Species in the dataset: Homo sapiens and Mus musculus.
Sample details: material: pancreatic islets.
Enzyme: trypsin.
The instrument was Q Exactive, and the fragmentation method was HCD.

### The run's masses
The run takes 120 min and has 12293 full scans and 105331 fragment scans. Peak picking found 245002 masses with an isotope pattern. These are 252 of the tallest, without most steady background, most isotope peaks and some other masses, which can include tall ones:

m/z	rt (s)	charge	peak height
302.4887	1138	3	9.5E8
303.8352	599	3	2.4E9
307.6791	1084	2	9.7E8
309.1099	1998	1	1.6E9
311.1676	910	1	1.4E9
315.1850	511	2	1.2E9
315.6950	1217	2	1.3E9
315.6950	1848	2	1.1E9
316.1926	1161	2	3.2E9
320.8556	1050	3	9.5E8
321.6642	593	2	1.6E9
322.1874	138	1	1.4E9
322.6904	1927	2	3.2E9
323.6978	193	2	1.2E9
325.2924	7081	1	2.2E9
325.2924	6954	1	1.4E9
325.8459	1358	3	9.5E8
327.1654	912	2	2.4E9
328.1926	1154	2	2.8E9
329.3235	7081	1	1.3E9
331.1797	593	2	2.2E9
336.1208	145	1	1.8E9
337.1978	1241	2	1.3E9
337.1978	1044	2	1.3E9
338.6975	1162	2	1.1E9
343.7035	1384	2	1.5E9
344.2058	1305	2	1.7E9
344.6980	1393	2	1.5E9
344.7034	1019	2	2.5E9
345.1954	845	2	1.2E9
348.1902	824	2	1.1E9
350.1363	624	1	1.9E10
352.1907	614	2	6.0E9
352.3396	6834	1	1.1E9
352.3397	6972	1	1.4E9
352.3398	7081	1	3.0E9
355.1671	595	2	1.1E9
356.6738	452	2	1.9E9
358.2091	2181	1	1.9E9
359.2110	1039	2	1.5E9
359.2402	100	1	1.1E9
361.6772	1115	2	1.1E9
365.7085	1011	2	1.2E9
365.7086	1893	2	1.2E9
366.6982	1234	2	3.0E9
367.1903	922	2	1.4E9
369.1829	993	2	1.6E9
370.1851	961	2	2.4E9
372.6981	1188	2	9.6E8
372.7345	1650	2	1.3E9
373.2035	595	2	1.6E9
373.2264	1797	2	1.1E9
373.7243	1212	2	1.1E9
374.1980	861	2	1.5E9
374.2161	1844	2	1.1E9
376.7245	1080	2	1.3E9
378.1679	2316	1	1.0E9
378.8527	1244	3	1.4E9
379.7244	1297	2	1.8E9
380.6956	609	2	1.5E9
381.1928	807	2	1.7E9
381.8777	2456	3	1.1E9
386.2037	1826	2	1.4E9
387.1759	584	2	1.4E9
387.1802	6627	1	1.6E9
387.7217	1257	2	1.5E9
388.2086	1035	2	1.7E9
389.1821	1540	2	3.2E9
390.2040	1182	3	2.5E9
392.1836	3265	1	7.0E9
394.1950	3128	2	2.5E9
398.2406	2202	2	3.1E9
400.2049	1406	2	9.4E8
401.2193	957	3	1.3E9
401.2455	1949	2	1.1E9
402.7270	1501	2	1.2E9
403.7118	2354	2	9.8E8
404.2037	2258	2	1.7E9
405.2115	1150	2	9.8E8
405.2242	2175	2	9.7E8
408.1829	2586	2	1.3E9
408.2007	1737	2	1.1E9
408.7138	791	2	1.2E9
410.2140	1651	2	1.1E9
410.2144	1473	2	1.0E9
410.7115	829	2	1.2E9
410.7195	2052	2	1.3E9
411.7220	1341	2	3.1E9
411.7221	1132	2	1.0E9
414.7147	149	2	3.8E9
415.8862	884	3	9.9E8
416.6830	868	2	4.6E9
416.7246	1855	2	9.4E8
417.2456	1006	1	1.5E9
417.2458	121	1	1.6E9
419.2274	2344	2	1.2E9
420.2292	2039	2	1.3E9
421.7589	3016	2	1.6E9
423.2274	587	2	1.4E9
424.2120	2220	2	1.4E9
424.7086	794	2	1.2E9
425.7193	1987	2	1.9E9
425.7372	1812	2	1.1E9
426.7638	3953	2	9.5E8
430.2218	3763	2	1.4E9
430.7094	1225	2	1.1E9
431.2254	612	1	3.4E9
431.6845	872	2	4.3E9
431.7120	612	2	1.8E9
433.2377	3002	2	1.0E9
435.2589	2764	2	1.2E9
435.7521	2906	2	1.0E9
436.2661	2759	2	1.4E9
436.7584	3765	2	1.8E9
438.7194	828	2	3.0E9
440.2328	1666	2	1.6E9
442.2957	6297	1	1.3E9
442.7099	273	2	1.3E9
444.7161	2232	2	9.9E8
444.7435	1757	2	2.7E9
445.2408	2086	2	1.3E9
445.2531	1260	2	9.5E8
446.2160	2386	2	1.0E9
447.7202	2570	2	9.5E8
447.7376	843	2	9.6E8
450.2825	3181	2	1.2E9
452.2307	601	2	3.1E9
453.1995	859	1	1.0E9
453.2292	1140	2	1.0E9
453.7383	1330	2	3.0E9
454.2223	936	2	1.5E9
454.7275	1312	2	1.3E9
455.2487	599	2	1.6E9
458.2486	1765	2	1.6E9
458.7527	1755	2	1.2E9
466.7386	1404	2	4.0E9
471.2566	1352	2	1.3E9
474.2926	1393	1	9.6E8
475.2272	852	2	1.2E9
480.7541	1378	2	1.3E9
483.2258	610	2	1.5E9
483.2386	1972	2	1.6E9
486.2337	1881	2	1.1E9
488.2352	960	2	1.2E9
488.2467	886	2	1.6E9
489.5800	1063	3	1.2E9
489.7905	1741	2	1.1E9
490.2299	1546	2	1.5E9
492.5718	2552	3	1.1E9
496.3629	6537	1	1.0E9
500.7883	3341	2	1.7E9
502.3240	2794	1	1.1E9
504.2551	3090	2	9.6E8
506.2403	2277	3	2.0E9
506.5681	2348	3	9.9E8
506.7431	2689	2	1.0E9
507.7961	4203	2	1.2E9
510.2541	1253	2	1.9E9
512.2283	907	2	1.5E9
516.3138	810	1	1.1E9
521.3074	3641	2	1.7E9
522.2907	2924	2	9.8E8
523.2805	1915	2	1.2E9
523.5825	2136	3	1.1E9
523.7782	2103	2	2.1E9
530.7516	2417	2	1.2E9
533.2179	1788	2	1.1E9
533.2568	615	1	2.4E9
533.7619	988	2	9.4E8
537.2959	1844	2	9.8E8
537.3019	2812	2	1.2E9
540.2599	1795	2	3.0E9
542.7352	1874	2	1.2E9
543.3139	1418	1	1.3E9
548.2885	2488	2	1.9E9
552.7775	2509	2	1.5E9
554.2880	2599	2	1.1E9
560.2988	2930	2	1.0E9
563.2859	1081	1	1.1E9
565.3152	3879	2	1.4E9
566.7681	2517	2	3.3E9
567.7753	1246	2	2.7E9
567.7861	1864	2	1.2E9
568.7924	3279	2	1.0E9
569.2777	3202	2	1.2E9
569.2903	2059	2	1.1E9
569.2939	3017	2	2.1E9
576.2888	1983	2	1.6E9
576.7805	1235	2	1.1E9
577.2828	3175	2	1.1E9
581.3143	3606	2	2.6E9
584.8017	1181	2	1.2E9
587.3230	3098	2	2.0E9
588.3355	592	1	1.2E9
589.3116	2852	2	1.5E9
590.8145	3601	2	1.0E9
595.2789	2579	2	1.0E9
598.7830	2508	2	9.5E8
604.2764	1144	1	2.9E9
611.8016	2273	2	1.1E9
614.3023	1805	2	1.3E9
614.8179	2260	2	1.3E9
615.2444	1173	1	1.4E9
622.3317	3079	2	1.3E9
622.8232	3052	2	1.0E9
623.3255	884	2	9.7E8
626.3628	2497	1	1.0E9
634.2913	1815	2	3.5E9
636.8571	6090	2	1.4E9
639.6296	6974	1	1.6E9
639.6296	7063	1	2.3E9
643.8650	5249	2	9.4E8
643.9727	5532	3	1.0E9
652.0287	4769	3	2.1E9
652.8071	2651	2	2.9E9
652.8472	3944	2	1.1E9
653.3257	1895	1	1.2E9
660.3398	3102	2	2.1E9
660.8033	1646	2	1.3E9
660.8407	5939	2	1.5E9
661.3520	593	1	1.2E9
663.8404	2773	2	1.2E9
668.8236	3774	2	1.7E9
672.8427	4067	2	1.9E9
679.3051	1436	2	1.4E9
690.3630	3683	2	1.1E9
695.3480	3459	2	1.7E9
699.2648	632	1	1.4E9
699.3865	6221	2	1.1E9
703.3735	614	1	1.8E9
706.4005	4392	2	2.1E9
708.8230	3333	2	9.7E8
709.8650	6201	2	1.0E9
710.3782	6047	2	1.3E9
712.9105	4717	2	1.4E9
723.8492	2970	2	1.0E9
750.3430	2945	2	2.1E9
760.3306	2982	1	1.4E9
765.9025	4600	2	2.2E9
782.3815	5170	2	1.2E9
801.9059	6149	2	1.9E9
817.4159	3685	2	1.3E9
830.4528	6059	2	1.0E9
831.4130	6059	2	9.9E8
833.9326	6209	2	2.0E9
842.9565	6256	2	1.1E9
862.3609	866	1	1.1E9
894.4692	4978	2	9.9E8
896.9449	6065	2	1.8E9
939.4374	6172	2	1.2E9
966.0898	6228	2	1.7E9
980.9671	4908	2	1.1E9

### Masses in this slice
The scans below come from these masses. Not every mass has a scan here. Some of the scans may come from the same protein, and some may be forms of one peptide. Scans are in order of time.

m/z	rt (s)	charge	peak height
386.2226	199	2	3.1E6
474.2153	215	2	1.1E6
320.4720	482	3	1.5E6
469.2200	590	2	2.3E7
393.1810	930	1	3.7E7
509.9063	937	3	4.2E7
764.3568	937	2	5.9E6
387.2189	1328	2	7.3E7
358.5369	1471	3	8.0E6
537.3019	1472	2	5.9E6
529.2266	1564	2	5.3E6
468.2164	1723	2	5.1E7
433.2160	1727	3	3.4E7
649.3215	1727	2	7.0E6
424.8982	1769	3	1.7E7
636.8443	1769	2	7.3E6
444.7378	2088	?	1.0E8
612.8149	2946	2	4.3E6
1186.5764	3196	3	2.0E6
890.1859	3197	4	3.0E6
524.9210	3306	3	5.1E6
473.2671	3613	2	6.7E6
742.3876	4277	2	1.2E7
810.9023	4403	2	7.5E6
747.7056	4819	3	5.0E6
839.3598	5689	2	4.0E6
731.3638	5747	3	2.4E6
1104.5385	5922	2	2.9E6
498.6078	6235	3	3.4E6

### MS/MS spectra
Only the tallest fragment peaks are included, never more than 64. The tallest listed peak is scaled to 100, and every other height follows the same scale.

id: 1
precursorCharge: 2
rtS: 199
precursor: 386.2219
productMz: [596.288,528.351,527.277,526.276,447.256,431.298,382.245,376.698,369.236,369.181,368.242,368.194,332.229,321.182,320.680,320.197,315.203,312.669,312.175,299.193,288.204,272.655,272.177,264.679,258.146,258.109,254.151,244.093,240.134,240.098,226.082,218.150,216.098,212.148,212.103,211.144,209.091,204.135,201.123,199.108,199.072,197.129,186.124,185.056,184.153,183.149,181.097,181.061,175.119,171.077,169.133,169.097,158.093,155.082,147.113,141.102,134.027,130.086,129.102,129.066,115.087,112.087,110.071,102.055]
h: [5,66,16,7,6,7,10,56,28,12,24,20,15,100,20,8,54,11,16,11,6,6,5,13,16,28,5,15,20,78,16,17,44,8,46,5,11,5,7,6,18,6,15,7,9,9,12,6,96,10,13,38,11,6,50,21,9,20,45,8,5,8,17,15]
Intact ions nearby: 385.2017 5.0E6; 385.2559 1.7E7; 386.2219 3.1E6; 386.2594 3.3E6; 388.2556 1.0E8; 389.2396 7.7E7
Interpretation: NEPVGKK - very likely, 85%
Annotated peaks: 528.351 = y5, 315.203 = y3-NH3, 147.113 = y1, 129.102 = y1-H2O, 216.098 = a2, 130.086 = y1-NH3, 226.082 = b2-H2O, 244.093 = b2, 102.055 = imm(E), 332.229 = y3, 264.679 = y5++, 382.245 = int(PVGK), 320.197 = y6-H2O++, 431.298 = y4, 254.151 = int(PVG)

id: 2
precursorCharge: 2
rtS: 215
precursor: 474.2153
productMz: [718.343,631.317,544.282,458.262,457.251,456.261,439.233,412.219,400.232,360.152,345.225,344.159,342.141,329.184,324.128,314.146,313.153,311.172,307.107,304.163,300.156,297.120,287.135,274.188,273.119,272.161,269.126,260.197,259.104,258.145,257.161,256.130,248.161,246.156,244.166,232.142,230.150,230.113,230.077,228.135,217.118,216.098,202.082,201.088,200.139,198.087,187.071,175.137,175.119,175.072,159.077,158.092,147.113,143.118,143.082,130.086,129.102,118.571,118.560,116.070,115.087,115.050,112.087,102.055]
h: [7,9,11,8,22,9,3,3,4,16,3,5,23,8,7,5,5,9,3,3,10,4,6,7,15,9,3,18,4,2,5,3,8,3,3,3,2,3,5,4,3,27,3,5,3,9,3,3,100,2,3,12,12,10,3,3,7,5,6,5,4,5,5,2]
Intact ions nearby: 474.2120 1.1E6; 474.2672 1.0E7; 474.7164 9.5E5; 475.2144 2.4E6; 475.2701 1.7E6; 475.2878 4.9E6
Interpretation: GGDSSSGPQR - near certain, 99%
Annotated peaks: 175.119 = y1, 457.251 = y4, 158.092 = y1-NH3, 544.282 = y5, 631.317 = y6, 718.343 = y7, 230.077 = b3, 112.087 = imm(R-NH3), 115.050 = b2, 400.232 = y3, 202.082 = a3

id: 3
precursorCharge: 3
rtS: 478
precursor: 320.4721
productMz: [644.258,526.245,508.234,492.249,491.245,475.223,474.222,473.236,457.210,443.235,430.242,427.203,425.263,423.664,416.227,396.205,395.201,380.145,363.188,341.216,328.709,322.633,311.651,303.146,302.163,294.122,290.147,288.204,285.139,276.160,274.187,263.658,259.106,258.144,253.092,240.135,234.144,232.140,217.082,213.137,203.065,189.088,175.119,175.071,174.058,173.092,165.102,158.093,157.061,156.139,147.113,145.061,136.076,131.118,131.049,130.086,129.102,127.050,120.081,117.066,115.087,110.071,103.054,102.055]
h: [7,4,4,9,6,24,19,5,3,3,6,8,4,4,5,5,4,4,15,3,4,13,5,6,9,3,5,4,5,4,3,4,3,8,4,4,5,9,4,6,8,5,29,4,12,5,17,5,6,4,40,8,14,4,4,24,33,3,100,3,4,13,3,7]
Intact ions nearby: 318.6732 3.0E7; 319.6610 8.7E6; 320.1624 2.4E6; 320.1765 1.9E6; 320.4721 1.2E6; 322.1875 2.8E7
Interpretation: LSDGC[+57.0215]HDR - very likely, 90%
Annotated peaks: 175.119 = y1, 322.633 = y5++, 110.071 = imm(H), 427.203 = y3, 644.258 = y5, 290.147 = y2, 158.093 = y1-NH3, 380.145 = y6++, 423.664 = y7++, 294.122 = y4++

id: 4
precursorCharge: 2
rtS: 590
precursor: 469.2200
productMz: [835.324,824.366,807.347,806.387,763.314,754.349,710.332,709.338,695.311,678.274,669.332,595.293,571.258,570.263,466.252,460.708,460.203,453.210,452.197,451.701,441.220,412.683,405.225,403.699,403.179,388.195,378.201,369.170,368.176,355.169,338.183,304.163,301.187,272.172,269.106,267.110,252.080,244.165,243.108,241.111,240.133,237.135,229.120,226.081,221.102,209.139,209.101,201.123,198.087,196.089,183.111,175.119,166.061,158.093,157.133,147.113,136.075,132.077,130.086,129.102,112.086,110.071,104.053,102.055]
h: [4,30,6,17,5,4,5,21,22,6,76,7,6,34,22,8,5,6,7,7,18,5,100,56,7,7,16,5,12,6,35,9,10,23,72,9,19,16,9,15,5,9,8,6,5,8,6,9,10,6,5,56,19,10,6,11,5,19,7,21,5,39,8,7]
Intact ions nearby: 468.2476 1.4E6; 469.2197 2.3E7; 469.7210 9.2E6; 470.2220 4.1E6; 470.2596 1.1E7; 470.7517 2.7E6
Interpretation: MHVEHER - near certain, 99%
Annotated peaks: 669.332 = y5, 269.106 = b2, 175.119 = y1, 403.699 = y6++, 110.071 = imm(H), 570.263 = y4, 441.220 = y3, 806.387 = y6, 241.111 = a2, 368.176 = b3, 158.093 = y1-NH3, 304.163 = y2, 237.135 = int(HV), 201.123 = int(VE-CO), 267.110 = int(EH), 209.139 = int(HV-CO), 104.053 = imm(M), 229.120 = int(VE), 460.708 = p-NH3++, 102.055 = imm(E), 112.086 = imm(R-NH3), 763.314 = b6

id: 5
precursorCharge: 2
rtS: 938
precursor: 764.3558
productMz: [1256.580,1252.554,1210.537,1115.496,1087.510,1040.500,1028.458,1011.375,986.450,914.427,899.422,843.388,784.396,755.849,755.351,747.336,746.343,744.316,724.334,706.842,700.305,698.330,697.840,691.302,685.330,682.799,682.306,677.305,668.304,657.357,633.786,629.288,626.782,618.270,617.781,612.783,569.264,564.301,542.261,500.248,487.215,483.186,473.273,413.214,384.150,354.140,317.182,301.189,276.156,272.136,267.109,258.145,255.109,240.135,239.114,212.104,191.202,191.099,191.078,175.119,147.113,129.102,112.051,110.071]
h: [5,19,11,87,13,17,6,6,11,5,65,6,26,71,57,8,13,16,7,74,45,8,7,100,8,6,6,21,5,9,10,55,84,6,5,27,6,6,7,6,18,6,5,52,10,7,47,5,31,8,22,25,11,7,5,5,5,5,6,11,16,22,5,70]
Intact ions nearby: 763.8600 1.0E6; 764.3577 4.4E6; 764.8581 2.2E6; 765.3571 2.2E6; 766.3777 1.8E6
Interpretation: DREVNAVDSEHEK - near certain, 99%
Annotated peaks: 691.302 = b12++, 1115.496 = b10, 626.782 = b11++, 706.842 = y12++, 755.849 = p-NH3++, 110.071 = imm(H), 899.422 = b8, 755.351 = p-H2O++, 629.288 = y5, 413.214 = y3, 276.156 = y2, 784.396 = b7, 258.145 = y2-H2O, 267.109 = int(EH), 129.102 = y1-H2O, 1252.554 = b11, 147.113 = y1, 744.316 = y6, 986.450 = b9, 255.109 = b2-NH3, 384.150 = b3-NH3, 698.330 = y12-NH3++, 685.330 = b6, 272.136 = b2, 354.140 = int(SEH), 697.840 = y12-H2O++, 542.261 = y4, 1028.458 = y9, 618.270 = b11-NH3++, 500.248 = b4, 843.388 = y7, 483.186 = int(SEHE), 914.427 = y8, 617.781 = b11-H2O++, 1256.580 = y11, 239.114 = int(EH-CO), 668.304 = b6-NH3

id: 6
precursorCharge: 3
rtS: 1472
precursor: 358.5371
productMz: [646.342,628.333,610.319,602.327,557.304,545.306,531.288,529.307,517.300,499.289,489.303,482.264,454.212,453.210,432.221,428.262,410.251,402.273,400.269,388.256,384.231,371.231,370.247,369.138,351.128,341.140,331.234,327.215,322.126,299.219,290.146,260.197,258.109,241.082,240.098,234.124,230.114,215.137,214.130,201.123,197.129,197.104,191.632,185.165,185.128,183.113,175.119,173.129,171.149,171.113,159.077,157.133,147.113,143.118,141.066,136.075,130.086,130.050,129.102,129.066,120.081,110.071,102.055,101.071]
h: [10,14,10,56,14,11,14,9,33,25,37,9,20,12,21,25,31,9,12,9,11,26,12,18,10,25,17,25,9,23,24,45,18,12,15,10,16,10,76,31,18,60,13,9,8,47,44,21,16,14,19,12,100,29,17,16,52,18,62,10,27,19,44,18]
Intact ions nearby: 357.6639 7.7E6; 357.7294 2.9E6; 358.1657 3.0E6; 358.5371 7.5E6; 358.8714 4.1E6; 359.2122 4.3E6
Interpretation: KWLEEQLK - near certain, 99%
Annotated peaks: 147.113 = y1, 129.102 = y1-H2O, 130.086 = y1-NH3, 260.197 = y2, 102.055 = imm(E), 517.300 = y4, 410.251 = b3-H2O, 371.231 = y3-NH3, 428.262 = b3, 499.289 = y4-H2O, 101.071 = imm(Q), 628.333 = y5-H2O, 557.304 = b4, 400.269 = a3, 370.247 = y3-H2O, 646.342 = y5, 388.256 = y3

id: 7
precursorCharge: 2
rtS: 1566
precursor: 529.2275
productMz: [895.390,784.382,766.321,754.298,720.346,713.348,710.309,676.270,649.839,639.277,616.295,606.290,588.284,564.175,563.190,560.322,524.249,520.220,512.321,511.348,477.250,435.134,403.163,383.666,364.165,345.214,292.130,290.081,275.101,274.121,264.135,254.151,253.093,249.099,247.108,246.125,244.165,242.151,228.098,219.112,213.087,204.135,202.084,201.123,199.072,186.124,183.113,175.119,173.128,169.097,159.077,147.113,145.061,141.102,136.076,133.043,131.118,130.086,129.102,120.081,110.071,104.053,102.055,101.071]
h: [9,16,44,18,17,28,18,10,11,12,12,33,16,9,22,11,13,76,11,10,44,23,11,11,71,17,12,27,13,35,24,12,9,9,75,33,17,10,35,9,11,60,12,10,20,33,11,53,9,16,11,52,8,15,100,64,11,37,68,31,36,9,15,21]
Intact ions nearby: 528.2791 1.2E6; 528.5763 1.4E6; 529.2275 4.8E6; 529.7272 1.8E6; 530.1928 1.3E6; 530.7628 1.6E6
Interpretation: QYC[+57.0215]ELC[+57.0215]GK - near certain, 99%
Annotated peaks: 136.076 = imm(Y), 520.220 = p-H2O++, 364.165 = y3, 129.102 = y1-H2O, 133.043 = imm(C(cam)), 204.135 = y2, 147.113 = y1, 477.250 = y4, 766.321 = y6, 130.086 = y1-NH3, 274.121 = b2-H2O, 186.124 = y2-H2O, 606.290 = y5, 290.081 = int(C[+57.0215]E), 264.135 = a2, 435.134 = b3-NH3, 563.190 = b4-H2O, 101.071 = a1, 588.284 = y5-H2O, 102.055 = imm(E), 275.101 = b2-NH3, 292.130 = b2, 403.163 = int(C[+57.0215]EL), 383.666 = y6++, 676.270 = b5-H2O, 564.175 = b4-NH3

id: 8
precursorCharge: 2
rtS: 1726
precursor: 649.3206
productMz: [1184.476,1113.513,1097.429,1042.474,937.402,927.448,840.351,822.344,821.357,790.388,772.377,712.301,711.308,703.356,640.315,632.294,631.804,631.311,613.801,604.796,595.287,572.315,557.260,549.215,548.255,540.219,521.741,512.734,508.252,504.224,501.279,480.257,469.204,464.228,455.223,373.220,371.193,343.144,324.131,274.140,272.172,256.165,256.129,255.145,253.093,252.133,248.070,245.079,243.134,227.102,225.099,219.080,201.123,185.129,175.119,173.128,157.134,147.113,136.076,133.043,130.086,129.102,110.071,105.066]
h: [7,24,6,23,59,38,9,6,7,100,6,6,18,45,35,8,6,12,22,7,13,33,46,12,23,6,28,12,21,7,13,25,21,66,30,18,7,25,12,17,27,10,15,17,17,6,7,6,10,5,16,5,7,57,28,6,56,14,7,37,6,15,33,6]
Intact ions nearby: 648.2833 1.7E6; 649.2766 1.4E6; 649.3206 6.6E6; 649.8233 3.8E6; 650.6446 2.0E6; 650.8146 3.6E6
Interpretation: ALADHSMAQTPR - near certain, 99%
Annotated peaks: 790.388 = y7, 464.228 = y8++, 185.129 = b2, 157.134 = a2, 557.260 = y10++, 703.356 = y6, 927.448 = y8, 640.315 = p-H2O++, 110.071 = imm(H), 572.315 = y5, 455.223 = y8-H2O++, 521.741 = y9++, 175.119 = y1, 272.172 = y2, 480.257 = a5, 1113.513 = y10, 1042.474 = y9, 548.255 = y10-H2O++, 613.801 = y11++, 508.252 = b5, 373.220 = y3, 255.145 = y2-NH3, 253.093 = int(DH), 225.099 = int(HS), 595.287 = b6, 501.279 = y4, 324.131 = int(ADH), 512.734 = y9-H2O++, 256.165 = b3, 371.193 = b4, 604.796 = y11-H2O++, 772.377 = y7-H2O, 219.080 = int(SM)

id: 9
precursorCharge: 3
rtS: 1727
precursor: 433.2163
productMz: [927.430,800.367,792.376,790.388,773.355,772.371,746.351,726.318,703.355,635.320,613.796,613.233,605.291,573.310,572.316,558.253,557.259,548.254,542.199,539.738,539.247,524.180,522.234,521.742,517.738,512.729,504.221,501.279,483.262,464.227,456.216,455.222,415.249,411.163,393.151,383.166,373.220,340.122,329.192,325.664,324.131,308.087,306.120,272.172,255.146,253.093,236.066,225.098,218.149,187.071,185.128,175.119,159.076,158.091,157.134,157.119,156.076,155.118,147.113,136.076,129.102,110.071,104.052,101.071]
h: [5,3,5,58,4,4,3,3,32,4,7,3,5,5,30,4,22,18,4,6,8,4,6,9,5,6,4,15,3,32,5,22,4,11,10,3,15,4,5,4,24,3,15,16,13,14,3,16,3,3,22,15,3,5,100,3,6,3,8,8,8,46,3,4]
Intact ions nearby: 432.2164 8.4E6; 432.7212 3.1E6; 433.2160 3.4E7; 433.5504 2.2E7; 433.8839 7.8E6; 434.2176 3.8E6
The same neutral mass as scan 8, at another charge and at about the same time. The peaks in common include scan 8's y4, y5, y6, y7, y8++, y9++, y10++ and y11++.
Interpretation: ALADHSMAQTPR - near certain, 99%
Annotated peaks: 157.134 = a2, 790.388 = y7, 110.071 = imm(H), 464.227 = y8++, 703.355 = y6, 572.316 = y5, 324.131 = int(ADH), 557.259 = y10++, 185.128 = b2, 455.222 = y8-H2O++, 548.254 = y10-H2O++, 272.172 = y2, 225.098 = int(HS), 175.119 = y1, 501.279 = y4, 373.220 = y3, 253.093 = int(DH), 255.146 = y2-NH3, 411.163 = int(ADHS), 521.742 = y9++, 613.796 = y11++, 158.091 = y1-NH3, 605.291 = y11-NH3++, 772.371 = y7-H2O, 773.355 = y7-NH3, 101.071 = imm(Q), 187.071 = int(AD), 726.318 = b7, 159.076 = int(AD-CO), 104.052 = imm(M)

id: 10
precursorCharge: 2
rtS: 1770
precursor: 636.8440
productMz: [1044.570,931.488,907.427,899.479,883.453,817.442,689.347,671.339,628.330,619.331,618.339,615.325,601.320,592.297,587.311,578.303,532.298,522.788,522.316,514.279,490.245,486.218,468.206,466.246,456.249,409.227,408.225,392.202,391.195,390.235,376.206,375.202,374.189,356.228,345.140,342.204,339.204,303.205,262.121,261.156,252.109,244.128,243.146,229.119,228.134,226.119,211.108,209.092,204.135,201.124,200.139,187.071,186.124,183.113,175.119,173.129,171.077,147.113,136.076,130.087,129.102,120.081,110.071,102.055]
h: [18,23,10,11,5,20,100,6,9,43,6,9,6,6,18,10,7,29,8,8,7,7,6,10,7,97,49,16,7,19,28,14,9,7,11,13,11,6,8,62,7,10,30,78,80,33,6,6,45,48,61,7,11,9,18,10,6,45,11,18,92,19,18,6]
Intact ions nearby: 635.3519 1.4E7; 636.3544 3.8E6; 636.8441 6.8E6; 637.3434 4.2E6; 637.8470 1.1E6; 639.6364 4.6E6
Interpretation: VELNKPSDSVGK - near certain, 99%
Annotated peaks: 689.347 = y7, 409.227 = y8++, 129.102 = y1-H2O, 228.134 = int(LN), 229.119 = b2, 200.139 = int(LN-CO), 201.124 = a2, 204.135 = y2, 147.113 = y1, 226.119 = int(SVG-H2O), 243.146 = int(NK), 522.788 = y10++, 376.206 = b7-NH3++, 931.488 = y9, 817.442 = y8, 390.235 = y4, 587.311 = y11++, 130.087 = y1-NH3, 1044.570 = y10, 342.204 = b3, 186.124 = y2-H2O, 244.128 = int(SVG), 578.303 = y11-H2O++, 466.246 = y9++, 628.330 = p-NH3++, 514.279 = y10-NH3++, 356.228 = int(LNK), 456.249 = b4, 486.218 = int(PSDSV), 592.297 = y6, 211.108 = b2-H2O, 303.205 = y3, 102.055 = imm(E), 671.339 = y7-H2O, 883.453 = b8

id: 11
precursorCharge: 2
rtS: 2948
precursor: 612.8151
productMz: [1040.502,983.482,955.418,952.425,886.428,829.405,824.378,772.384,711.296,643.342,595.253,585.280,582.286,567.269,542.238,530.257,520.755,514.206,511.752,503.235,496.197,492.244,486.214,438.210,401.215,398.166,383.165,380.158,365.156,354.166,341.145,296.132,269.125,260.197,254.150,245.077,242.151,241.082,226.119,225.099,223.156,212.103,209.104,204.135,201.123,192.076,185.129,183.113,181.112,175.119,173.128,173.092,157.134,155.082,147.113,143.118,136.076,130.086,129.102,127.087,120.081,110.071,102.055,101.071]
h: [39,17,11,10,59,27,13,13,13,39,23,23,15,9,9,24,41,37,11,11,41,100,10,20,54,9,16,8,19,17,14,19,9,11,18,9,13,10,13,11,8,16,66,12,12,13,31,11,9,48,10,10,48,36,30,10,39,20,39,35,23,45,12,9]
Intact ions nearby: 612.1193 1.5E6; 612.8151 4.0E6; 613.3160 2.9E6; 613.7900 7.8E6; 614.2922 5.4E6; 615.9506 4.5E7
Interpretation: ALGPGGELEPER - near certain, 99%
Annotated peaks: 492.244 = y9++, 886.428 = y8, 401.215 = y3, 175.119 = y1, 157.134 = a2, 520.755 = y10++, 1040.502 = y10, 643.342 = y5, 185.129 = b2, 829.405 = y7, 530.257 = y4, 983.482 = y9, 212.103 = int(GPG), 582.286 = b7, 341.145 = int(PGGE), 772.384 = y6, 242.151 = b3, 102.055 = imm(E), 511.752 = y10-H2O++, 269.125 = int(GPGG)

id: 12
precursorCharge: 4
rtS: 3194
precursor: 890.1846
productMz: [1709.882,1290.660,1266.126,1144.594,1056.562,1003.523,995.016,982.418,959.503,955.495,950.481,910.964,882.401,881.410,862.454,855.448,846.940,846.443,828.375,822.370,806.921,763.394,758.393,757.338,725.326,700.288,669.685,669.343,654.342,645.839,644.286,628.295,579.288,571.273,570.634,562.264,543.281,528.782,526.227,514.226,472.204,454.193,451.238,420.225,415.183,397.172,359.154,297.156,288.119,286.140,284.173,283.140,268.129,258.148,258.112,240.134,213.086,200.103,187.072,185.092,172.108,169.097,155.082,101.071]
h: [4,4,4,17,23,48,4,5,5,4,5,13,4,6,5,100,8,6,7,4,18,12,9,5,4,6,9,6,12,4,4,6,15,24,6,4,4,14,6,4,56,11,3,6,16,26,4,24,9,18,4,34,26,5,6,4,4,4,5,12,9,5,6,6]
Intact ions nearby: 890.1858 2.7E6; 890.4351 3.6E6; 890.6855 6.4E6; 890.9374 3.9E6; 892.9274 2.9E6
Interpretation: [+42.0106]-AATEGVGEAAQGGEPGQPAQPPPQPHPPPPQQQHK - near certain, 99%
Annotated peaks: 855.448 = y15++, 472.204 = b5, 1003.523 = y18++, 283.140 = int(PGQ), 268.129 = b3-H2O, 397.172 = b4-H2O, 297.156 = int(QPA), 571.273 = b6, 1056.562 = y9, 286.140 = b3, 806.921 = y14++, 1144.594 = y21++, 415.183 = b4, 579.288 = int(PPQQQ), 528.782 = y9++, 910.964 = y16-NH3++, 185.092 = b2, 763.394 = y21+++, 454.193 = b5-H2O, 288.119 = int(TEG), 758.393 = y13++, 172.108 = int(AQ-CO), 846.940 = y15-NH3++, 828.375 = b9, 155.082 = int(PG), 628.295 = b7, 570.634 = y15+++, 101.071 = imm(Q), 669.343 = y18+++, 420.225 = int(QPPP), 187.072 = int(EG), 862.454 = y7, 959.503 = y8, 757.338 = b8, 258.148 = a3, 169.097 = int(PA), 359.154 = int(ATEG), 1290.660 = y11, 1709.882 = y15, 284.173 = y2, 1266.126 = y24++, 200.103 = int(AQ), 543.281 = a6, 995.016 = y18-NH3++, 645.839 = y11++

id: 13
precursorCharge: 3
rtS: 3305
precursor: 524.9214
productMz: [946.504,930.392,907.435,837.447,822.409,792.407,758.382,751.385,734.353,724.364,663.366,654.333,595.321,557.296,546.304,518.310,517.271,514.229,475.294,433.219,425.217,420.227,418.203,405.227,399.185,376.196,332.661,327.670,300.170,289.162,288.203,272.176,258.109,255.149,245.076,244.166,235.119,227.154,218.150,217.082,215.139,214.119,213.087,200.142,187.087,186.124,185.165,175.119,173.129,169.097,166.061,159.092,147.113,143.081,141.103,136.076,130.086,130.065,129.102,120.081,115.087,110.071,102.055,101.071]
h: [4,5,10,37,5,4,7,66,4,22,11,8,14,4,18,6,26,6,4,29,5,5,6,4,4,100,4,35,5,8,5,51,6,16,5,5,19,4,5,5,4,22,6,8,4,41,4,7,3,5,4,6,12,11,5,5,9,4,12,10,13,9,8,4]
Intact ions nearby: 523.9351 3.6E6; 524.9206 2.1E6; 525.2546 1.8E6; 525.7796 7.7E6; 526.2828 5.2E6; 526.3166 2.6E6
Interpretation: RFEIPDEEHC[+57.0215]LK - near certain, 99%
Annotated peaks: 433.219 = b3, 546.304 = b4, 129.102 = y1-H2O, 147.113 = y1, 120.081 = imm(F), 110.071 = imm(H), 130.086 = y1-NH3, 102.055 = imm(E), 758.382 = b6, 518.310 = a4, 514.229 = y8++, 930.392 = y7, 420.227 = y3, 399.185 = y6-H2O++, 405.227 = a3

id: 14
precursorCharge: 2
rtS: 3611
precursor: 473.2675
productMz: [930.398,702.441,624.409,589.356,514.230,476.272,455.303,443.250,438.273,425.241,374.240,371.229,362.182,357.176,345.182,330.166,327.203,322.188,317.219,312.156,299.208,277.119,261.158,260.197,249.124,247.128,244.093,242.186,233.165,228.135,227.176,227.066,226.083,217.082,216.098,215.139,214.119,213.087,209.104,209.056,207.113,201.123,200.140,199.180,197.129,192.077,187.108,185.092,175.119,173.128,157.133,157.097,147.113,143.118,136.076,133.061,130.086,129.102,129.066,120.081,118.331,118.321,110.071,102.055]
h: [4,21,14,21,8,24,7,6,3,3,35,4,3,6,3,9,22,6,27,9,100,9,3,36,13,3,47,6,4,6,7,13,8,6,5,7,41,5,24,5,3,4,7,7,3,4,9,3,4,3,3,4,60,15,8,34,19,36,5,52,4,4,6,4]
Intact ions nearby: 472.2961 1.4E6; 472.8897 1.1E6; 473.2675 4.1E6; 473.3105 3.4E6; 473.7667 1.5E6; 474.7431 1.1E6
Interpretation: DQLISELK - near certain, 99%
Annotated peaks: 147.113 = y1, 244.093 = b2, 129.102 = y1-H2O, 260.197 = y2, 476.272 = y4, 702.441 = y6, 589.356 = y5, 130.086 = y1-NH3, 227.066 = b2-NH3, 312.156 = int(ISE-H2O), 330.166 = int(ISE), 226.083 = b2-H2O, 443.250 = int(LISE), 242.186 = y2-H2O, 357.176 = b3, 216.098 = a2, 102.055 = imm(E), 371.229 = y3-H2O

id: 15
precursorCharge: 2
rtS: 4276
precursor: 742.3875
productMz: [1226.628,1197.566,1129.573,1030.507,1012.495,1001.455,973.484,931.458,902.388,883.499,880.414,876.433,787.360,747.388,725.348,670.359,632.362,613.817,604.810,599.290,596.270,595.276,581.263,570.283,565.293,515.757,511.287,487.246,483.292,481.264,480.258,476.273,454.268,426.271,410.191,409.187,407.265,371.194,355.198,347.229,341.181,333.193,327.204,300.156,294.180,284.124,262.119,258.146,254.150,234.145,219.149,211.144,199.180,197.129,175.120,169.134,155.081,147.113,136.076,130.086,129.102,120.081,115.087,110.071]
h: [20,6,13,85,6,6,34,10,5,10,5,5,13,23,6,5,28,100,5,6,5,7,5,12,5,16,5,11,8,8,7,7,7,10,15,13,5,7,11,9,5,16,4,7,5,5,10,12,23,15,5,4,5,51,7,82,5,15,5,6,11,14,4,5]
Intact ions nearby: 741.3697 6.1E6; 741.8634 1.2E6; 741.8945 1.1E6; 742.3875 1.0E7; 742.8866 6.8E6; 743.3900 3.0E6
Interpretation: SGLPVGPEN[+0.9840]GVELSK - near certain, 99%
Annotated peaks: 613.817 = y12++, 1030.507 = y10, 169.134 = int(PV-CO), 197.129 = int(PV), 973.484 = y9, 632.362 = y6, 254.150 = int(PVG), 747.388 = y7, 1226.628 = y12, 515.757 = y10++, 234.145 = y2, 147.113 = y1, 1129.573 = y11, 258.146 = b3, 487.246 = y9++, 355.198 = b4, 129.102 = y1-H2O, 426.271 = a5, 347.229 = y3, 483.292 = a6, 476.273 = y4, 595.276 = int(PVGPEN[+0.9840]), 454.268 = b5, 130.086 = y1-NH3, 1012.495 = y10-H2O, 876.433 = y8, 155.081 = int(GP), 670.359 = y13++, 565.293 = y11++, 511.287 = b6, 604.810 = y12-H2O++, 284.124 = int(GPE), 327.204 = a4, 211.144 = int(LP)

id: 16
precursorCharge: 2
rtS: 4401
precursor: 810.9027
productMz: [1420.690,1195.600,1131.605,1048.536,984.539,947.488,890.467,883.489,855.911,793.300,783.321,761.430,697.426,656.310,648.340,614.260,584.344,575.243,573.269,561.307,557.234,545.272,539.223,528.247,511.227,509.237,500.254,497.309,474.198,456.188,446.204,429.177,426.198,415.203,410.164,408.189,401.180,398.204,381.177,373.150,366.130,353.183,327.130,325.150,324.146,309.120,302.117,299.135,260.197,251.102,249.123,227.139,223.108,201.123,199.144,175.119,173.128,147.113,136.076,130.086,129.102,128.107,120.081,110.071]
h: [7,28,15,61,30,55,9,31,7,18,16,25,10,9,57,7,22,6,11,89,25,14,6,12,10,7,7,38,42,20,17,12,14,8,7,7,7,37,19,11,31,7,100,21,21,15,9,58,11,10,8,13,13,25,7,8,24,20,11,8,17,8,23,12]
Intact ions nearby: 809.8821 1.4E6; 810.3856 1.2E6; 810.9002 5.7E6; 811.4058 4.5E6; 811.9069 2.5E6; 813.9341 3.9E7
Interpretation: VTN[-17.0265]GAFTGEISP[+15.9949]GMIK - likely, 65%; or VTN[-17.0265]GAFTGEISPGM[+15.9949]IK - long shot, 10%
The peaks do not settle the modification site.
Annotated peaks (best match): 327.130 = int(TN[-17.0265]GA), 561.307 = y5, 1048.536 = y10, 648.340 = y6, 947.488 = y9, 398.204 = a5, 1195.600 = y11, 201.123 = b2, 761.430 = y7, 173.128 = a2, 120.081 = imm(F), 147.113 = y1, 129.102 = y1-H2O, 545.272 = a6, 426.198 = b5, 373.150 = int(N[-17.0265]GAF), 260.197 = y2, 573.269 = b6, 656.310 = b7-H2O, 890.467 = y8, 302.117 = int(P[+15.9949]GM), 130.086 = y1-NH3, 415.203 = int(P[+15.9949]GMI), 1420.690 = y14, 408.189 = b5-H2O

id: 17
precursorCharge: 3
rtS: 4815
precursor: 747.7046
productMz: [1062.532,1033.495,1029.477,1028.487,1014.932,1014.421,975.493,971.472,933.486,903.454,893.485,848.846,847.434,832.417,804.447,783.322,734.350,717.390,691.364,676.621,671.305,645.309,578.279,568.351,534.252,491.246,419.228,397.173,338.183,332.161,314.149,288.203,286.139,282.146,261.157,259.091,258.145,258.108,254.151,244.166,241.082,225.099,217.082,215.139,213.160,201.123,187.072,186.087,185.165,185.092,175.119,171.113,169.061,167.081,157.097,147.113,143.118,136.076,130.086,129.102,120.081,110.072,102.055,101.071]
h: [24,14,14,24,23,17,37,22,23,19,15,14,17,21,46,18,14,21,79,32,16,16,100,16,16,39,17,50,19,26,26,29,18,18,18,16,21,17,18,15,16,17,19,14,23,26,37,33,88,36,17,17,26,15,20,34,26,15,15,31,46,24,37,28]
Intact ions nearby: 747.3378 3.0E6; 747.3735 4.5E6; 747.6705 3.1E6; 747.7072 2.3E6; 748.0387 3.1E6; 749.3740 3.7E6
Interpretation: EGLDISHLQGQ[+0.9840]EELLSSQEK - toss-up, 45%; or EGLDISHLQGQEELLSSQEK at M+1 - long shot, 25%; or EGLDISHLQ[+0.9840]GQEELLSSQEK - long shot, 20%
Annotated peaks (best match): 578.279 = y5, 691.364 = y6, 397.173 = b4-H2O, 804.447 = y7, 491.246 = y4, 102.055 = a1, 975.493 = b9-H2O, 187.072 = b2, 147.113 = y1, 186.087 = int(QG), 129.102 = y1-H2O, 101.071 = imm(Q), 201.123 = int(IS), 169.061 = b2-H2O, 143.118 = int(GL-CO), 110.072 = imm(H), 1062.532 = y9, 933.486 = y8, 971.472 = y17++, 258.145 = y2-H2O, 832.417 = b15++, 338.183 = int(ISH), 286.139 = int(GLD), 282.146 = b3-H2O, 225.099 = int(SH), 171.113 = int(GL), 258.108 = int(QE), 847.434 = b8-H2O, 259.091 = int(Q[+0.9840]E), 241.082 = int(Q[+0.9840]E-H2O), 130.086 = y1-NH3, 734.350 = b7-H2O, 1033.495 = b10-NH3

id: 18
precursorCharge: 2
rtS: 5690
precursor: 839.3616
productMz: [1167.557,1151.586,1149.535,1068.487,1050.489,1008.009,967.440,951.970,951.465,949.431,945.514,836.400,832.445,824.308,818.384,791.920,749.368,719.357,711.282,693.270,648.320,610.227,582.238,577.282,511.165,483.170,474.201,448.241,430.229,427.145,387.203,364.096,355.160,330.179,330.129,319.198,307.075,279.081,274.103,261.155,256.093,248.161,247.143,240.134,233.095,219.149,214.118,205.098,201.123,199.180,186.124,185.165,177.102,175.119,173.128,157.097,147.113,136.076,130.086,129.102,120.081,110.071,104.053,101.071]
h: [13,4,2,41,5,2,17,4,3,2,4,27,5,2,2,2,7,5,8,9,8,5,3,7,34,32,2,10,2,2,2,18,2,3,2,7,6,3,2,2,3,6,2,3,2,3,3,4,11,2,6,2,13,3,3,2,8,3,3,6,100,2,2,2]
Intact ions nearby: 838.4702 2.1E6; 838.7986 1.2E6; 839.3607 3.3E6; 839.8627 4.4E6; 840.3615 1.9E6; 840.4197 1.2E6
Interpretation: C[+39.9949]YGFVTMSTAEEATK - likely, 75%
Annotated peaks: 120.081 = imm(F), 1068.487 = y10, 511.165 = b4, 483.170 = a4, 836.400 = y8, 364.096 = b3, 967.440 = y9, 1167.557 = y11, 177.102 = int(GF-CO), 201.123 = int(VT), 448.241 = y4, 693.270 = b6-H2O, 711.282 = b6, 648.320 = y6, 147.113 = y1, 319.198 = y3, 749.368 = y7, 577.282 = y5, 248.161 = y2, 129.102 = y1-H2O, 307.075 = b2, 610.227 = b5, 205.098 = int(GF), 279.081 = a2, 219.149 = int(FV-CO), 173.128 = int(VT-CO), 582.238 = a5, 130.086 = y1-NH3, 136.076 = imm(Y), 430.229 = y4-H2O, 330.129 = int(AEE), 818.384 = y8-H2O, 104.053 = imm(M), 824.308 = b7-H2O, 949.431 = y9-H2O, 247.143 = int(FV), 233.095 = int(TM)

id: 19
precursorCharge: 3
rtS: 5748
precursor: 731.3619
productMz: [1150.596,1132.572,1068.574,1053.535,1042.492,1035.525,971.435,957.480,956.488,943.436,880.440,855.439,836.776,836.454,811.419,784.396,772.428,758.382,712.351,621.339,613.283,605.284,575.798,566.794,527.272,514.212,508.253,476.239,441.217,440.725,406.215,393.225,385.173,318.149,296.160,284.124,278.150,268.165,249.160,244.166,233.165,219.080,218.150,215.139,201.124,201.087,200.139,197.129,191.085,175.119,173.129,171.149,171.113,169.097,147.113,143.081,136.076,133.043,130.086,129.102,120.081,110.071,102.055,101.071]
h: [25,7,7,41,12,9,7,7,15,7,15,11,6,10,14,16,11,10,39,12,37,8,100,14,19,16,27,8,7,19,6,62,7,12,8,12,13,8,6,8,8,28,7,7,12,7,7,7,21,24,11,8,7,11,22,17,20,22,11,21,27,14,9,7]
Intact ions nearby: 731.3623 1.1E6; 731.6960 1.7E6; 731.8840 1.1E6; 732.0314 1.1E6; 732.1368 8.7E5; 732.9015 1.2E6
Interpretation: VPADTEVVC[+57.0215]APPTAYIDFAR - near certain, 99%
Annotated peaks: 575.798 = y10++, 393.225 = y3, 1053.535 = y9, 712.351 = b7, 613.283 = b6, 120.081 = imm(F), 508.253 = y4, 1150.596 = y10, 175.119 = y1, 133.043 = imm(C(cam)), 136.076 = imm(Y), 527.272 = y9++, 514.212 = int(PADTE), 784.396 = y6, 956.488 = y8, 566.794 = y10-H2O++, 811.419 = b8, 278.150 = int(PPT-H2O), 621.339 = y5, 284.124 = int(PAD), 1042.492 = b10, 169.097 = int(PA), 855.439 = y7, 102.055 = imm(E), 1035.525 = y9-H2O, 268.165 = b3, 296.160 = int(PPT), 385.173 = int(PADT), 1132.572 = y10-H2O, 197.129 = b2

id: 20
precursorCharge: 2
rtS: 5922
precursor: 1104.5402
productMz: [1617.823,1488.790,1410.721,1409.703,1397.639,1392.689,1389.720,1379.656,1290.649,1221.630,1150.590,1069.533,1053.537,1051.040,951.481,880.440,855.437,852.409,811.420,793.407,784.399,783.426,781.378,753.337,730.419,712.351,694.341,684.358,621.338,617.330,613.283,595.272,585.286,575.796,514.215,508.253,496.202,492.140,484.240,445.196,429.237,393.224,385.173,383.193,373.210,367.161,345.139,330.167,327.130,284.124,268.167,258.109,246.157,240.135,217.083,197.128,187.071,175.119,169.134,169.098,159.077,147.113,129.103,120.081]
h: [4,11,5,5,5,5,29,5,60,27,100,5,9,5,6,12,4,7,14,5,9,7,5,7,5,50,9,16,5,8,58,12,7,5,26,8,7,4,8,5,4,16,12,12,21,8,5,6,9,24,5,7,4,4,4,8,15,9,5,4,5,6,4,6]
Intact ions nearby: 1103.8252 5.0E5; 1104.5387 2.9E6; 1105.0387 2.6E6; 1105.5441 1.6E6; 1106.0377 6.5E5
Interpretation: not identified

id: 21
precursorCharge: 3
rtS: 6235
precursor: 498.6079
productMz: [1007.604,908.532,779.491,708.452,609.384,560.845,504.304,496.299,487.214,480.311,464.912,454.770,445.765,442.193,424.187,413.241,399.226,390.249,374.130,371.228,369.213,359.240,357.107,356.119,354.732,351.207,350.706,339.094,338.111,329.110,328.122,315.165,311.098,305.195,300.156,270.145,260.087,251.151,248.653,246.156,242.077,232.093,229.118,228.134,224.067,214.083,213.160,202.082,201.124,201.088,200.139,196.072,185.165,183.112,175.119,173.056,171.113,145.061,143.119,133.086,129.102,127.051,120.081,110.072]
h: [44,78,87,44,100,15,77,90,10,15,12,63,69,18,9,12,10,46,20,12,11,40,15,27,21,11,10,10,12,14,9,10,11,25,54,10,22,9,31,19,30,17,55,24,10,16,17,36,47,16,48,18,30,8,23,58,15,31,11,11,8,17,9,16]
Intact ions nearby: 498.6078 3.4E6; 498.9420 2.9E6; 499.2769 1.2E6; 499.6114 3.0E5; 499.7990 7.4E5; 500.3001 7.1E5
Interpretation: DGSNIVEAVLHLAR - near certain, 99%
Annotated peaks: 609.384 = y5, 496.299 = y4, 779.491 = y7, 908.532 = y8, 504.304 = y9++, 445.765 = y8-H2O++, 454.770 = y8++, 173.056 = b2, 229.118 = int(VE), 300.156 = int(VEA), 200.139 = int(NI-CO), 201.124 = int(VE-CO), 390.249 = y7++, 708.452 = y6, 1007.604 = y9, 359.240 = y3, 202.082 = int(SN), 145.061 = a2, 248.653 = y4++, 242.077 = b3-H2O, 185.165 = int(IV-CO), 356.119 = b4-H2O, 305.195 = y5++, 228.134 = int(NI), 175.119 = y1, 260.087 = b3, 354.732 = y6++, 374.130 = b4, 246.156 = y2, 213.160 = int(IV), 232.093 = a3, 201.088 = int(EA), 110.072 = imm(H), 560.845 = y10++, 357.107 = b4-NH3, 171.113 = int(AV), 413.241 = int(IVEA), 143.119 = int(AV-CO), 487.214 = b5, 399.226 = int(VEAV), 315.165 = int(SNI), 251.151 = int(LH)

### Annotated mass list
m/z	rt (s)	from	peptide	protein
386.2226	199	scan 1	NEPVGKK	SAFB
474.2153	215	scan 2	GGDSSSGPQR	VMA12
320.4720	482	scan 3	LSDGC[+57.0215]HDR	WAC
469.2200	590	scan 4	MHVEHER	SAFB
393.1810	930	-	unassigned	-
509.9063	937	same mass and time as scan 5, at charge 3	DREVNAVDSEHEK	IDE
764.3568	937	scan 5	DREVNAVDSEHEK	IDE
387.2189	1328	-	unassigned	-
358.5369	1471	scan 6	KWLEEQLK	GOLGA3
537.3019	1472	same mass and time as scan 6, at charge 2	KWLEEQLK	GOLGA3
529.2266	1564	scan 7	QYC[+57.0215]ELC[+57.0215]GK	EGLN1
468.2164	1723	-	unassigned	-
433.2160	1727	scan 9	ALADHSMAQTPR	SRPRA
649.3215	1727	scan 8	ALADHSMAQTPR	SRPRA
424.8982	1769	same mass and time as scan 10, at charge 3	VELNKPSDSVGK	EGLN1
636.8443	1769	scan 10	VELNKPSDSVGK	EGLN1
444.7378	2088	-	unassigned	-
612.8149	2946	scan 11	ALGPGGELEPER	VMA12
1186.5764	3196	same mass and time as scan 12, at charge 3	[+42.0106]-AATEGVGEAAQGGEPGQPAQPPPQPHPPPPQQQHK	FNTA
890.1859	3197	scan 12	[+42.0106]-AATEGVGEAAQGGEPGQPAQPPPQPHPPPPQQQHK	FNTA
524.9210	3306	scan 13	RFEIPDEEHC[+57.0215]LK	OCRL
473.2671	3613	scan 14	DQLISELK	GOLGA3
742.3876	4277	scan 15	SGLPVGPEN[+0.9840]GVELSK	SRPRA
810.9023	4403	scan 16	VTN[-17.0265]GAFTGEISP[+15.9949]GMIK (uncertain)	TPI1, if the peptide is right
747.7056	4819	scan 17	EGLDISHLQGQ[+0.9840]EELLSSQEK (modification uncertain)	SLC12A2
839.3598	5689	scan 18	C[+39.9949]YGFVTMSTAEEATK (uncertain)	SAFB, if the peptide is right
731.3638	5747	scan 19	VPADTEVVC[+57.0215]APPTAYIDFAR	TPI1
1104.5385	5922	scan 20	unassigned	-
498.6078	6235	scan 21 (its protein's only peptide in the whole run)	DGSNIVEAVLHLAR	RASEF (rests on one peptide)

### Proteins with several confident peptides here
- Scans 1 and 4: 2 peptides of Scaffold attachment factor B1 (SAFB, Q15424). These scans cover residues 484-490 and 674-680 of its 915 residues. Scan 18 may belong here too.
- Scans 2 and 11: 2 peptides of Vacuolar ATPase assembly protein VMA12 (VMA12, Q8N511). These scans cover residues 14-25 and 44-53 of its 208 residues.
- Scans 6 and 14: 2 peptides of Golgin subfamily A member 3 (GOLGA3, Q08378). These scans cover residues 156-163 and 863-870 of its 1498 residues.
- Scans 7 and 10: 2 peptides of Egl nine homolog 1 (EGLN1, Q9GZT9). These scans cover residues 19-26 and 412-423 of its 426 residues.
- Scans 8, 9 and 15: 2 peptides of Signal recognition particle receptor subunit alpha (SRPRA, P08240). These scans cover residues 192-206 and 569-580 of its 638 residues.